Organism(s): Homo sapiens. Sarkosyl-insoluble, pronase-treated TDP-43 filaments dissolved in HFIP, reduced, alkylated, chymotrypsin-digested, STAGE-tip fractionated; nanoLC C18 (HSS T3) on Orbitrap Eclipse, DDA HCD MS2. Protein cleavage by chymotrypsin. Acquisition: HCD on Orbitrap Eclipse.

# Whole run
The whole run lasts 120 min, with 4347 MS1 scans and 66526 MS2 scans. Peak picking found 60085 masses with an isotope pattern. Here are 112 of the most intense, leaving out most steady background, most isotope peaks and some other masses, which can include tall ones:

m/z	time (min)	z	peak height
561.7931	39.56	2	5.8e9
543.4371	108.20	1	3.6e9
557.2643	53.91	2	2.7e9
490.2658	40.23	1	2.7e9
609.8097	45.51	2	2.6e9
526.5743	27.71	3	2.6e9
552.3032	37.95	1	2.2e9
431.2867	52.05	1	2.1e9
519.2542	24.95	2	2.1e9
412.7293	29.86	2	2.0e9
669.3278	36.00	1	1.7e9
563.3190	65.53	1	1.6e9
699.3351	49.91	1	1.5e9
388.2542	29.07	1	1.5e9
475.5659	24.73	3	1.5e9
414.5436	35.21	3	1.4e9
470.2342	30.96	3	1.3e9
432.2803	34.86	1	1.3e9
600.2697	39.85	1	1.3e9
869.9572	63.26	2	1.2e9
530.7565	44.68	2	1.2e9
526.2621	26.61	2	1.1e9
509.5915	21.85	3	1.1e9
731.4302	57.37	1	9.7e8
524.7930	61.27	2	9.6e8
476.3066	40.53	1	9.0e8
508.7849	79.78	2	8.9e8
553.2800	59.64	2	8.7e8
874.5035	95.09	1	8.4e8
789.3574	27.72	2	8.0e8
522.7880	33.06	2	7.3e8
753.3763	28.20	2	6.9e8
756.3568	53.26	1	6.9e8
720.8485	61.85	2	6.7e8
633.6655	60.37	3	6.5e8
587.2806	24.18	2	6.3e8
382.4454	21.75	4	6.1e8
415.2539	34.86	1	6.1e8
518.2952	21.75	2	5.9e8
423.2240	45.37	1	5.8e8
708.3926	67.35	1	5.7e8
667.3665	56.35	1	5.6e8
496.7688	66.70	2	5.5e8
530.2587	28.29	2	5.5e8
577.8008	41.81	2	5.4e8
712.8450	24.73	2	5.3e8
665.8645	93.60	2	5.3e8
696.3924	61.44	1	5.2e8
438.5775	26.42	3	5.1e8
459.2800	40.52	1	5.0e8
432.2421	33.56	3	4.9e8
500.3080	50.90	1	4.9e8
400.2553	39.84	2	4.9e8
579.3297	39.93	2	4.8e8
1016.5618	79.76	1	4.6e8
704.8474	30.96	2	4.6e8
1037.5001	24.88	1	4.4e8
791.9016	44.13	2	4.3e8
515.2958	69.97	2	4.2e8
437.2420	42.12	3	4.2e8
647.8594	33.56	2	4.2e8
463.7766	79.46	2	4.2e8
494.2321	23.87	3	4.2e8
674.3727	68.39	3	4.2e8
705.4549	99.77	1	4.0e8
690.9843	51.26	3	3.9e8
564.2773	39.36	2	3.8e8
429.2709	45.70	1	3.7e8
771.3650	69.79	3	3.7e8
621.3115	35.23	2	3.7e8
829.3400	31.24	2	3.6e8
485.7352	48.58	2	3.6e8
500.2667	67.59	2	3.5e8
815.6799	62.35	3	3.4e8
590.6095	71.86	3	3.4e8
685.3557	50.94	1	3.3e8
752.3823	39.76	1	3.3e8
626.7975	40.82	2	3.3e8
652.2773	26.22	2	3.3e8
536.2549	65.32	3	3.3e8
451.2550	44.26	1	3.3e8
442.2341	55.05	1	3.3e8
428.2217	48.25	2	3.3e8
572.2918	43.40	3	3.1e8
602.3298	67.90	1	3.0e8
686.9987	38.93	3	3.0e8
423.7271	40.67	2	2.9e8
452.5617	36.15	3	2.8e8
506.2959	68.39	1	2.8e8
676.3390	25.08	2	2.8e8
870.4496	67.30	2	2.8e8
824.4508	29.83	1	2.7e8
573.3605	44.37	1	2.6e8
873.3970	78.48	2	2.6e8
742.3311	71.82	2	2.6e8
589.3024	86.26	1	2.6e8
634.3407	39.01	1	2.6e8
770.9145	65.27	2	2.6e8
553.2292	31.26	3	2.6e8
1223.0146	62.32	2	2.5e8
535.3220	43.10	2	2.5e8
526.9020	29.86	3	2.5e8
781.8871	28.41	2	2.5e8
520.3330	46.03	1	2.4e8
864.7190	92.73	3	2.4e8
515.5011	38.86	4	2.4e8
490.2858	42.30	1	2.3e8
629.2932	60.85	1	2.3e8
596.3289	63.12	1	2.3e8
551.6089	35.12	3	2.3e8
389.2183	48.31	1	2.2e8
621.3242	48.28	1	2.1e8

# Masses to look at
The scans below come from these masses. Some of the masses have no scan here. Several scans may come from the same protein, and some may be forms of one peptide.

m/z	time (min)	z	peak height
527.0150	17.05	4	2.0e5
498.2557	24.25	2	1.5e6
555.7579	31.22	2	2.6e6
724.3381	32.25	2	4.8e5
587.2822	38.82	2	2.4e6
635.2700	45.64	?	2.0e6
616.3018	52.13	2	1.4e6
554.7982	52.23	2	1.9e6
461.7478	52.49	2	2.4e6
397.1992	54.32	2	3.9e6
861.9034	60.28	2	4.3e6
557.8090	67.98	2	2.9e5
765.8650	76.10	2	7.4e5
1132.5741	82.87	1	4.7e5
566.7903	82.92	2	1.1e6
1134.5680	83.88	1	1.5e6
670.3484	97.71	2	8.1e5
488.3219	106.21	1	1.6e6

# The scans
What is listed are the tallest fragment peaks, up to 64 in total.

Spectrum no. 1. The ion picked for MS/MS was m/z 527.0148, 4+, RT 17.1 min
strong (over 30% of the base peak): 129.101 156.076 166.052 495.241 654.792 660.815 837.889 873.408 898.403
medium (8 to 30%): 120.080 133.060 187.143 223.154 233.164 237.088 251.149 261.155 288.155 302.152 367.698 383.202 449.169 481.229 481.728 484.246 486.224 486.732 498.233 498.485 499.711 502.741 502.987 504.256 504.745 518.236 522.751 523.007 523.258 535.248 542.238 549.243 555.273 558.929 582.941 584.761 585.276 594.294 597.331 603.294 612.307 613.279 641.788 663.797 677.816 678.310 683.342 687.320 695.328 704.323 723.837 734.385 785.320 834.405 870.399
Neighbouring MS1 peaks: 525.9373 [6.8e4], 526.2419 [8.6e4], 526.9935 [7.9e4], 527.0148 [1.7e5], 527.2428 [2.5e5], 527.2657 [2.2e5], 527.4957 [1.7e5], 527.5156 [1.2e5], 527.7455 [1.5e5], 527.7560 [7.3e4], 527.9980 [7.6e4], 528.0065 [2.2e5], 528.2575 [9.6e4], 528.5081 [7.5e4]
Fragment ions: y1 +N at 133.060; y2 +K at 261.155; y12^2+ at 695.328; b2 +HI at 251.149; b5 +QSH at 603.294; b5^2+ at 302.152; b12^2+ at 723.837; b14^2+ +VE at 837.889; b14^3+ at 558.929; b15^2+ +A at 873.408; a2 at 223.154; p-NH3^4+ at 522.751
Proposed peptides:
- HIQSHISENRDEVEAVKN, 90%

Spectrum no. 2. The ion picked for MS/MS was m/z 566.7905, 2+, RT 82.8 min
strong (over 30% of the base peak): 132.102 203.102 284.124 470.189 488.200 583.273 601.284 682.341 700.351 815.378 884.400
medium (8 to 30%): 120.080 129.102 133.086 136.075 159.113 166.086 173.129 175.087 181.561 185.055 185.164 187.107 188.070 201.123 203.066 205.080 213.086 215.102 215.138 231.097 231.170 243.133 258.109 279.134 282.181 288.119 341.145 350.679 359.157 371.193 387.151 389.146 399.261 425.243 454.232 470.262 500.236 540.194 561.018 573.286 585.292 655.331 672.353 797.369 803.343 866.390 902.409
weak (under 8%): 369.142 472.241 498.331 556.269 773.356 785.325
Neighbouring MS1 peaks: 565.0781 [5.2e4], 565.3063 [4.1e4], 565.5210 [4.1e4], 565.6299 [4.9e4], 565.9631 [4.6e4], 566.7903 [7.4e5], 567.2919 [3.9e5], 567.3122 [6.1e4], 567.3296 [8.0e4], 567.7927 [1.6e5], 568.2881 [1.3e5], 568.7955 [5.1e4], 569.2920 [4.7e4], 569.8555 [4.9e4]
Fragment ions: y1 +L at 132.102; y2 +V at 231.170; b2 +TE at 231.097; b3 +G at 288.119; b4 +A at 359.157; b5 +E at 488.200; b6 +L at 601.284; b7 +V at 700.351; b8 +D at 815.378; b9 +S at 902.409; b2-H2O at 213.086; b4-H2O at 341.145; b5-H2O at 470.189; b6-H2O at 583.273; b7-H2O at 682.341; b8-H2O at 797.369; b9-H2O at 884.400; a2 at 203.102; a6 at 573.286; a7 at 672.353; int(SV-CO) at 159.113; int(DS-H2O) at 185.055; int(SV) at 187.107; int(DS) at 203.066; int(VD) at 215.102; int(EL-CO) at 215.138; int(EL) at 243.133; int(EGA) at 258.109; int(GAEL) at 371.193; int(EGAE) at 387.151
Proposed peptides:
- TEGAELVDSVL, 99%

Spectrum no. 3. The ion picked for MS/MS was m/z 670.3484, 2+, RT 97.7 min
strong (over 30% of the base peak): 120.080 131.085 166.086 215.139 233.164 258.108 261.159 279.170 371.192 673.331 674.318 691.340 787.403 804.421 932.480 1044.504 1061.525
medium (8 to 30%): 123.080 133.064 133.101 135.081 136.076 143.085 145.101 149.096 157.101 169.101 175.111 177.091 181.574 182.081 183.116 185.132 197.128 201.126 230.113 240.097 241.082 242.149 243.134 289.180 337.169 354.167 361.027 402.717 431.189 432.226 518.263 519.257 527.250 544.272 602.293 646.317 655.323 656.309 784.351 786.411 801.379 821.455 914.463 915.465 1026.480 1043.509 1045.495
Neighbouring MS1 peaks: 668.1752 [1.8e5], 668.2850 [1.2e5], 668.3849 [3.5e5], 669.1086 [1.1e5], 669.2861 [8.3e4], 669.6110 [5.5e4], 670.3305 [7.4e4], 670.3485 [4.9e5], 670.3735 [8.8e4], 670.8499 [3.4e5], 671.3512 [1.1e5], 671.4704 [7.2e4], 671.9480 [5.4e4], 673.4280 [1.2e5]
Fragment ions: y1 +F at 166.086; y2 +L at 279.170; b2 +FI at 261.159; b4 +GN at 432.226; b5 +S at 519.257; b7 +TA at 691.340; b8 +I at 804.421; b9 +Q at 932.480; b10 +E at 1061.525; y4-H2O at 518.263; b6-H2O at 602.293; b7-H2O at 673.331; b7-NH3 at 674.318; b8-H2O at 786.411; b8-NH3 at 787.403; b9-H2O at 914.463; b9-NH3 at 915.465; b10-H2O at 1043.509; b10-NH3 at 1044.504; a2 at 233.164; int(EL-CO) at 215.139; int(QE-CO) at 230.113; int(QE-H2O) at 240.097; int(IQ) at 242.149; int(EL) at 243.134; int(QE) at 258.108; int(IQE) at 371.192; imm. F at 120.080
Proposed peptides:
- FIGNSTAIQELF, 99%

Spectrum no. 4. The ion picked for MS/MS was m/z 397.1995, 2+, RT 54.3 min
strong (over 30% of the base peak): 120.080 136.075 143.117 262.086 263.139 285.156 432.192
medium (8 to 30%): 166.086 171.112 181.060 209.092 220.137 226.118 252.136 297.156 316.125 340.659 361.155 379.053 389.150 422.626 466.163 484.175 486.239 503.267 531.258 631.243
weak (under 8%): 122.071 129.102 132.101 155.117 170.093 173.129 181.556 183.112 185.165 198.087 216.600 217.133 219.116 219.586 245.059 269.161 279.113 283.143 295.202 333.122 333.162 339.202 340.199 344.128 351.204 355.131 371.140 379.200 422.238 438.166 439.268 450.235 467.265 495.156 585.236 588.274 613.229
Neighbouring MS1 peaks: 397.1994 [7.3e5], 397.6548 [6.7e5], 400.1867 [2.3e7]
Fragment ions: y1 +F at 166.086; y2 +P at 263.139; b2 +AV at 171.112; b3 +N at 285.156; b4 +M(ox) at 432.192; b5 +V at 531.258; b5-CH4SO at 467.265; a2 at 143.117; a5 at 503.267; int(NM(ox)) at 262.086; int(VNM(ox)) at 361.155; imm. F at 120.080
Proposed peptides:
- AVNM(ox)VPF, 99%

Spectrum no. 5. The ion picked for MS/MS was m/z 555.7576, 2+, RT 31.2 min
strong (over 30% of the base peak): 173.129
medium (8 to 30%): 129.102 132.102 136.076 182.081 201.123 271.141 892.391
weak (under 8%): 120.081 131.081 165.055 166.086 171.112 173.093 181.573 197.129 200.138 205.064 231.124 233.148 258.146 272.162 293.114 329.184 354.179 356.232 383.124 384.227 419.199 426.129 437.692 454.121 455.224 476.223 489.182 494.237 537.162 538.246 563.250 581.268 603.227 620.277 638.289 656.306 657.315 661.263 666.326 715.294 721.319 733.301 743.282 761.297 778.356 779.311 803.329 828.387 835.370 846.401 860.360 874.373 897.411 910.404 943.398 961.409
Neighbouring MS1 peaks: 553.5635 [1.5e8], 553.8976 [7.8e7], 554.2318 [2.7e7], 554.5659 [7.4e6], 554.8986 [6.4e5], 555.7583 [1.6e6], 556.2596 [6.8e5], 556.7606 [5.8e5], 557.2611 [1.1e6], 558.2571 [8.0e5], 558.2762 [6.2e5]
Fragment ions: y1 +L at 132.102; y2 +T at 233.148; y5 +GM(ox)G at 494.237; y6 +S at 581.268; y7 +G at 638.289; y11 at 910.404; b2 +SL at 201.123; b3 +G at 258.146; y3-H2O at 272.162; y4-H2O at 419.199; y5-H2O at 476.223; y6-H2O at 563.250; y7-H2O at 620.277; y8-H2O at 721.319; y9-H2O at 778.356; y10-H2O at 835.370; y11-CH4SO at 846.401; y11-H2O at 892.391; b5-H2O at 354.179; b6-H2O at 455.224; b9-H2O at 656.306; b10-H2O at 803.329; b11-H2O at 860.360; b12-H2O at 961.409; a2 at 173.129; int(LG) at 171.112; int(GM(ox)) at 205.064
Proposed peptides:
- SLGGGTGSGM(ox)GTL, 99%

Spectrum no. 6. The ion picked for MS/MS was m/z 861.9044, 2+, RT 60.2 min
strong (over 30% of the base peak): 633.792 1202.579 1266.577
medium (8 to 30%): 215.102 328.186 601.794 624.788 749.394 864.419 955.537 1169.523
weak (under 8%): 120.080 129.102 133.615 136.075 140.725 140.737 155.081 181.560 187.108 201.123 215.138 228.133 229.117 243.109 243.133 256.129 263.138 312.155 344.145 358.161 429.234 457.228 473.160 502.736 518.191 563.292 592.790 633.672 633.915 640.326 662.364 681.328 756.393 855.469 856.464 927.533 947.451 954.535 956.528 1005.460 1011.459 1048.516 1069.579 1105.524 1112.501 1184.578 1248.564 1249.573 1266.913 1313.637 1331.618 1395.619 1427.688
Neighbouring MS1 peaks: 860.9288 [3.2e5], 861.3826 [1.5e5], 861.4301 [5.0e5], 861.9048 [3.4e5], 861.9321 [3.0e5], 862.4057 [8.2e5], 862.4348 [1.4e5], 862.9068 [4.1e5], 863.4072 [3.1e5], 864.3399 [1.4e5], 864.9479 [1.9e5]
Fragment ions: y2 +PF at 263.138; y5 +RSG at 563.292; y6 +V at 662.364; y7 +S at 749.394; y8 +D at 864.419; y9 +M(ox) at 1011.459; y10 +T at 1112.501; y11 +G at 1169.523; y12 +P at 1266.577; y12^2+ at 633.792; y13 +E at 1395.619; b2 +VD at 215.102; b3 +L at 328.186; b4 +E at 457.228; y9-CH4SO at 947.451; y11-CH4SO at 1105.524; y12-CH4SO at 1202.579; y12-H2O at 1248.564; y12-CH4SO^2+ at 601.794; y12-H2O^2+ at 624.788; y13-CH4SO at 1331.618; a2 at 187.108; a4 at 429.234; int(PG) at 155.081; int(DL-CO) at 201.123; int(LE-CO) at 215.138; int(DL) at 229.117; int(LE) at 243.133; int(PGT) at 256.129; int(DLE) at 358.161; int(PGTM(ox)D) at 518.191; imm. F at 120.080; y12-H2O isotope at 1249.573
Proposed peptides:
- VDLEPGTM(ox)DSVRSGPF, 99%

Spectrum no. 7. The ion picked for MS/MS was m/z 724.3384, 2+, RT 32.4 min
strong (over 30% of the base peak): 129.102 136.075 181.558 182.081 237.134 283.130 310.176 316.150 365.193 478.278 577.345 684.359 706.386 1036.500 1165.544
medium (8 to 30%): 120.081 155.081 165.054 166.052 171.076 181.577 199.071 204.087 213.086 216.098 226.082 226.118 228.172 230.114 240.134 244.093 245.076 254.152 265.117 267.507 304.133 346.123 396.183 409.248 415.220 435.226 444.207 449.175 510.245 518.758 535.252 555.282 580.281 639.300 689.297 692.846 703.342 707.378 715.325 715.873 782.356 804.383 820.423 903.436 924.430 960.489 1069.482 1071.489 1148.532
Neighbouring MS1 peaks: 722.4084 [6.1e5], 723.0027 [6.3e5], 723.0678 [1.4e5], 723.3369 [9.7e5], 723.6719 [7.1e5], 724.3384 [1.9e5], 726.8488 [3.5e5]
Fragment ions: y1 +Y at 182.081; y2 +T at 283.130; b2 +VH at 237.134; b3 +Q at 365.193; b4 +L at 478.278; b5 +V at 577.345; b6 +E at 706.386; b7 +N at 820.423; b9 +TD at 1036.500; b9^2+ at 518.758; b10 +E at 1165.544; y2-H2O at 265.117; b9-NH3^2+ at 510.245; b10-NH3 at 1148.532; p-H2O^2+ at 715.325; int(TDE) at 346.123; int(VENT) at 444.207; imm. Y at 136.075
Proposed peptides:
- VHQLVENTDETY, 99%

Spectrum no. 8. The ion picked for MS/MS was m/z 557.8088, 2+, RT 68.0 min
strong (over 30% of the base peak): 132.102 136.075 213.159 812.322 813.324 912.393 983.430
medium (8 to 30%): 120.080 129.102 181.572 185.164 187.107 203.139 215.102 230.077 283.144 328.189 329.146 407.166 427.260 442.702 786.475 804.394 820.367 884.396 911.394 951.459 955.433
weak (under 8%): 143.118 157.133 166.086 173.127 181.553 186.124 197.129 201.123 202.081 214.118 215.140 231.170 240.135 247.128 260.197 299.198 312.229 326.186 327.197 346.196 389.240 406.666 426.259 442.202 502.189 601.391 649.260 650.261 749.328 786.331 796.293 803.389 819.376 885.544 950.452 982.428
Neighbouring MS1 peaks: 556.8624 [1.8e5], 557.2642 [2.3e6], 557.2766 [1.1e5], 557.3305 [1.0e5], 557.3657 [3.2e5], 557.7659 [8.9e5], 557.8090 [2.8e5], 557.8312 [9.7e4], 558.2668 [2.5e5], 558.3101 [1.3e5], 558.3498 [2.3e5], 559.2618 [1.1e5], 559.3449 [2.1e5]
Fragment ions: y1 +L at 132.102; y2 +K at 260.197; y3 +E at 389.240; y5 +LV at 601.391; y7 +GQ at 786.475; y8 +V at 885.544; b2 +ND at 230.077; b3 +V at 329.146; a2 at 202.081
Proposed peptides:
- NDVGQLVEKL, 85%
- another sequence or form, 15%

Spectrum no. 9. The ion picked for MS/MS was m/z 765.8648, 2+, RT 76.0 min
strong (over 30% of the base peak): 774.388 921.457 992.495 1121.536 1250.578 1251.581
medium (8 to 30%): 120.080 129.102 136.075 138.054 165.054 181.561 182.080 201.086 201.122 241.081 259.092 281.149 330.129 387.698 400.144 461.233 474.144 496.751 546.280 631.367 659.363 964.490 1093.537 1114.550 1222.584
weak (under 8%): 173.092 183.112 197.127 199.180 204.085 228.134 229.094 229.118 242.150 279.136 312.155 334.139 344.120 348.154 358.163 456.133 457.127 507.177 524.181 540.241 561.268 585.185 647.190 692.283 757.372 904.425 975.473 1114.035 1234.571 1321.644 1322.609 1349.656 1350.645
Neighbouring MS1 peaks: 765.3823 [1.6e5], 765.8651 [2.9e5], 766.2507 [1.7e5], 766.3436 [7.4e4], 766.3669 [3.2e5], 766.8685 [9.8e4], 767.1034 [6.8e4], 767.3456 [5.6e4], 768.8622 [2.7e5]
Fragment ions: y1 +Y at 182.080; y2 +V at 281.149; b4 at 546.280; b5 +I at 659.363; b6 +D at 774.388; b6^2+ at 387.698; b7 +F at 921.457; b7^2+ at 461.233; b8 +A at 992.495; b8^2+ at 496.751; b9 +E at 1121.536; b9^2+ at 561.268; b10 +E at 1250.578; b11 +V at 1349.656; b7-NH3 at 904.425; b8-NH3 at 975.473; a5 at 631.367; a9 at 1093.537; a10 at 1222.584; a11 at 1321.644; int(AE-CO) at 173.092; int(AE) at 201.086; int(ID-CO) at 201.122; int(NI) at 228.134; int(ID) at 229.118; int(EE-H2O) at 241.081; int(EE) at 259.092; int(AEE) at 330.129; int(DFA) at 334.139; int(FAE) at 348.154; int(EEV) at 358.163; imm. F at 120.080; imm. Y at 136.075; b10 isotope at 1251.581
Proposed peptides:
- RFQNIDFAEEVY, 99%

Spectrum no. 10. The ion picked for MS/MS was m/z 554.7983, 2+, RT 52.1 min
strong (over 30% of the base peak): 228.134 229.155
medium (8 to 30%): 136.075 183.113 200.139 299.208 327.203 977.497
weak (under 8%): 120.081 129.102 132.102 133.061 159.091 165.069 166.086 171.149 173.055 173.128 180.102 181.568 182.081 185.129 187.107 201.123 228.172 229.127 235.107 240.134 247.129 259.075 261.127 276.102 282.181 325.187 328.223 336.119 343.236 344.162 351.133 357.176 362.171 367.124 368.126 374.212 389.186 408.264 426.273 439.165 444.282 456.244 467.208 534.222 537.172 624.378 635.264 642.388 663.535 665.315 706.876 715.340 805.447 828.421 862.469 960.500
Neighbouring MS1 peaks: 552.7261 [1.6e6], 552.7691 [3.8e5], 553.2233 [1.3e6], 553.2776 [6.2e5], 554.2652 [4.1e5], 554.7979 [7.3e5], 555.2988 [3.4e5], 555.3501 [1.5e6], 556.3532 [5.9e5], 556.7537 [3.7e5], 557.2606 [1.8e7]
Fragment ions: y1 +L at 132.102; y2 +D at 247.129; y6 at 665.315; b3 +KLT at 343.236; b4 +T at 444.282; b6 +PT at 642.388; b7 +Y at 805.447; b8 +G at 862.469; b9 +D at 977.497; b4-H2O at 426.273; b6-H2O at 624.378; imm. Y at 136.075
Proposed peptides:
- KLTTPTYGDL, 90%

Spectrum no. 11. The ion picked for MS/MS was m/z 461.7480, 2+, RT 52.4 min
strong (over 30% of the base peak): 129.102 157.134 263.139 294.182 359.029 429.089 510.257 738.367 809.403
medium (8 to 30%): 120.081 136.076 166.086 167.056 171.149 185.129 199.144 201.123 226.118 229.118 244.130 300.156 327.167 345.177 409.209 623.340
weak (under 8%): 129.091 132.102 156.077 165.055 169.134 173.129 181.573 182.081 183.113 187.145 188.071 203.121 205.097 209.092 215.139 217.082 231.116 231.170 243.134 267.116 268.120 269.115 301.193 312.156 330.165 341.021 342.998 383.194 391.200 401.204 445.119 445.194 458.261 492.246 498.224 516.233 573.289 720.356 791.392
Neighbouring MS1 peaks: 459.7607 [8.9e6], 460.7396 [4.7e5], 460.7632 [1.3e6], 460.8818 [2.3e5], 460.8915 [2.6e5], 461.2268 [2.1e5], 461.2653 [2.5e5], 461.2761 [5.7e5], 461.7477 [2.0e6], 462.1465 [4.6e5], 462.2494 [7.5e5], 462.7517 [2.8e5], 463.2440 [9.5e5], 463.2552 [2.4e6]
Fragment ions: y1 +F at 166.086; y2 +K at 294.182; y3 +D at 409.209; y4 +T at 510.257; y5 +I at 623.340; y6 +D at 738.367; y7 +A at 809.403; b2 +LA at 185.129; b3 +D at 300.156; y3-H2O at 391.200; y4-H2O at 492.246; y6-H2O at 720.356; y7-H2O at 791.392; a2 at 157.134; int(DIT-H2O) at 312.156; int(TDK-H2O) at 327.167; int(DIT) at 330.165; int(TDK) at 345.177; int(ADIT) at 401.204; int(DITD) at 445.194; int(ITDK) at 458.261; imm. F at 120.081
Proposed peptides:
- LADITDKF, 99%

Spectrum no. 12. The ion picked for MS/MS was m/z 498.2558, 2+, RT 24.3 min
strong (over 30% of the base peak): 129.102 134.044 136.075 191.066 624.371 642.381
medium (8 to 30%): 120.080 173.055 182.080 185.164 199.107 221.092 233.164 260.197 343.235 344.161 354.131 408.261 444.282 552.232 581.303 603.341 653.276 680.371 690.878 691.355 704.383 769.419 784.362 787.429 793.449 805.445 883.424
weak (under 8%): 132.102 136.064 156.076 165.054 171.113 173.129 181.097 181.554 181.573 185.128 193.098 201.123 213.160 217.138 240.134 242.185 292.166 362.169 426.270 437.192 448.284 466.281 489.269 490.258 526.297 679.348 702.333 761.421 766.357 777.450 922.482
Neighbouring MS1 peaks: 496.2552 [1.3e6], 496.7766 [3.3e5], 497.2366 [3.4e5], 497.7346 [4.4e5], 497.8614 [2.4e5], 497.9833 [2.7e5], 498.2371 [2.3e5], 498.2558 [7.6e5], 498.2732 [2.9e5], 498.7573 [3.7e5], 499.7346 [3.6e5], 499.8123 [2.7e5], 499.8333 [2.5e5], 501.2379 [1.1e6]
Compared with scan 10, this peptide measures about 113.09 Da lighter. Recurring here: scan 10's b3, b4, b6 and b7. Moved by the same mass: scan 10's y2 to 134.044 (y1 here), y6 to 552.232 (y5 here).
Fragment ions: y1 +D at 134.044; y2 +G at 191.066; y3 +Y at 354.131; y5 +PT at 552.232; y6 +T at 653.276; b2 +KL at 242.185; b3 +T at 343.235; b4 +T at 444.282; b6 +PT at 642.381; b7 +Y at 805.445; y2-H2O at 173.055; b4-H2O at 426.270; b6-H2O at 624.371; b7-H2O at 787.429; a7 at 777.450; int(TP-CO) at 171.113; int(TP-H2O) at 181.097; int(YG-CO) at 193.098; int(TP) at 199.107; int(YG) at 221.092; int(PTY-H2O) at 344.161; int(PTY) at 362.169; imm. Y at 136.075
Proposed peptides:
- KLTTPTYGD, 99%

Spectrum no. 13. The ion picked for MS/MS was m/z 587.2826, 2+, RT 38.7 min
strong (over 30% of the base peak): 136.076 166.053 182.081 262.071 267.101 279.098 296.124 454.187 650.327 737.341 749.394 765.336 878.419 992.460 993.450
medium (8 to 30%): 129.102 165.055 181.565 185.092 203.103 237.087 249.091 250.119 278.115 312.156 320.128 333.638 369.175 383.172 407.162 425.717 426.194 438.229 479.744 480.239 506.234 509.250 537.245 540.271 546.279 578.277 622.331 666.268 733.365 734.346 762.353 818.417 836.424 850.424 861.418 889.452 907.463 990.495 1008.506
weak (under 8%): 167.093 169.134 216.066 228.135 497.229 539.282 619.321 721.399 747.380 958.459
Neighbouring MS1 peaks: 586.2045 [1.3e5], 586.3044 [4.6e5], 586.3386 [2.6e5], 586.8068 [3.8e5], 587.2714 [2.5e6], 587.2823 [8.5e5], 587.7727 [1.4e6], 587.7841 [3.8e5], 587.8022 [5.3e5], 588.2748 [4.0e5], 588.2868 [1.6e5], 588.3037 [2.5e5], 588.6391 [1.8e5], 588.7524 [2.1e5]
Fragment ions: y1 +M(ox) at 166.053; y2 +T at 267.101; b5 at 537.245; b6 +L at 650.327; b7 +V at 749.394; b8 +S at 836.424; b9 +A at 907.463; b10 +T at 1008.506; y2-CH4SO at 203.103; y2-H2O at 249.091; y3-H2O at 320.128; y4-H2O at 407.162; b8-H2O at 818.417; b9-H2O at 889.452; b10-H2O at 990.495; a5 at 509.250; a6 at 622.331; a7 at 721.399; p-H2O^2+ at 578.277
Proposed peptides:
- GDLNHLVSATM(ox), 99%

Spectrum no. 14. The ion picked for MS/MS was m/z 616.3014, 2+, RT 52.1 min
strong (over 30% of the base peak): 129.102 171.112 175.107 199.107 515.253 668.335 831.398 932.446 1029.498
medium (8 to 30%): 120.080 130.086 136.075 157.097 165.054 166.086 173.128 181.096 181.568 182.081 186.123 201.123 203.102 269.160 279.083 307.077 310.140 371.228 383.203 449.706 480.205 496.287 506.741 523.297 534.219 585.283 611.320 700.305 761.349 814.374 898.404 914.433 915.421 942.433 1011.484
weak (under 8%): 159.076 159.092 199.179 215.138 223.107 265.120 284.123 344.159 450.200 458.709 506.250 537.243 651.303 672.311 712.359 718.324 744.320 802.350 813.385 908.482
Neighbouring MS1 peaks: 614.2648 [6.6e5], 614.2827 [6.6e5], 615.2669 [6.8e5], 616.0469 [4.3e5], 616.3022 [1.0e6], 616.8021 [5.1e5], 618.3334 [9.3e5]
Fragment ions: y2 +HL at 269.160; y3 +N at 383.203; y4 +L at 496.287; y6 +GD at 668.335; y7 +Y at 831.398; y8 +T at 932.446; y9 +P at 1029.498; y9^2+ at 515.253; b2 +TT at 203.102; y6-NH3 at 651.303; y7-H2O at 813.385; y7-NH3 at 814.374; y8-H2O at 914.433; y8-NH3 at 915.421; y9-H2O at 1011.484; y9-H2O^2+ at 506.250; y9-NH3^2+ at 506.741; a2 at 175.107; int(TP-CO) at 171.112; int(TP-H2O) at 181.096; int(TP) at 199.107; int(TY) at 265.120; int(PTYGD) at 534.219; imm. Y at 136.075
Proposed peptides:
- TTPTYGDLNHL, 99%

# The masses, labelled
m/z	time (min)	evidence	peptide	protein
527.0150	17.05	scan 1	HIQSHISENRDEVEAVKN	GDA
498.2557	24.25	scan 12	KLTTPTYGD	TUBB4B (or a close relative)
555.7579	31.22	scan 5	SLGGGTGSGM(ox)GTL	TUBB4B (or a close relative)
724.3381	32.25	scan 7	VHQLVENTDETY	TUBB4B (or a close relative)
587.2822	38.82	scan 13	GDLNHLVSATM(ox)	TUBB4B (or a close relative)
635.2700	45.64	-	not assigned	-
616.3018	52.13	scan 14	TTPTYGDLNHL	TUBB4B (or a close relative)
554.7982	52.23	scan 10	KLTTPTYGDL	TUBB4B (or a close relative)
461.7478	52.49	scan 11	LADITDKF	GDA
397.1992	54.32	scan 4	AVNM(ox)VPF	TUBB4B (or a close relative)
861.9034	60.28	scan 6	VDLEPGTM(ox)DSVRSGPF	TUBB4B (or a close relative)
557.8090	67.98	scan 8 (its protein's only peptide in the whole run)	NDVGQLVEKL	AGL (rests on one peptide)
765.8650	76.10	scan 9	RFQNIDFAEEVY	GDA
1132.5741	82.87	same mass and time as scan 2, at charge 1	TEGAELVDSVL	TUBB4B (or a close relative)
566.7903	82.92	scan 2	TEGAELVDSVL	TUBB4B (or a close relative)
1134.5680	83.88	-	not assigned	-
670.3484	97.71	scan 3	FIGNSTAIQELF	TUBB4B (or a close relative)
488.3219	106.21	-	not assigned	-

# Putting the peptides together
- Scans 1, 9 and 11: 3 peptides of Guanine deaminase (GDA, Q9Y2T3). These scans cover residues 113-124, 153-160 and 236-253 of its 454 residues.
- Scans 2, 3, 4, 5, 6, 7, 10, 12, 13 and 14: 10 peptides of Tubulin beta-4B chain (TUBB4B, P68371). These scans cover residues 66-81, 107-117, 138-150, 189-200, 216-233, 254-260 and 367-378 of its 445 residues. Each could also come from a close relative.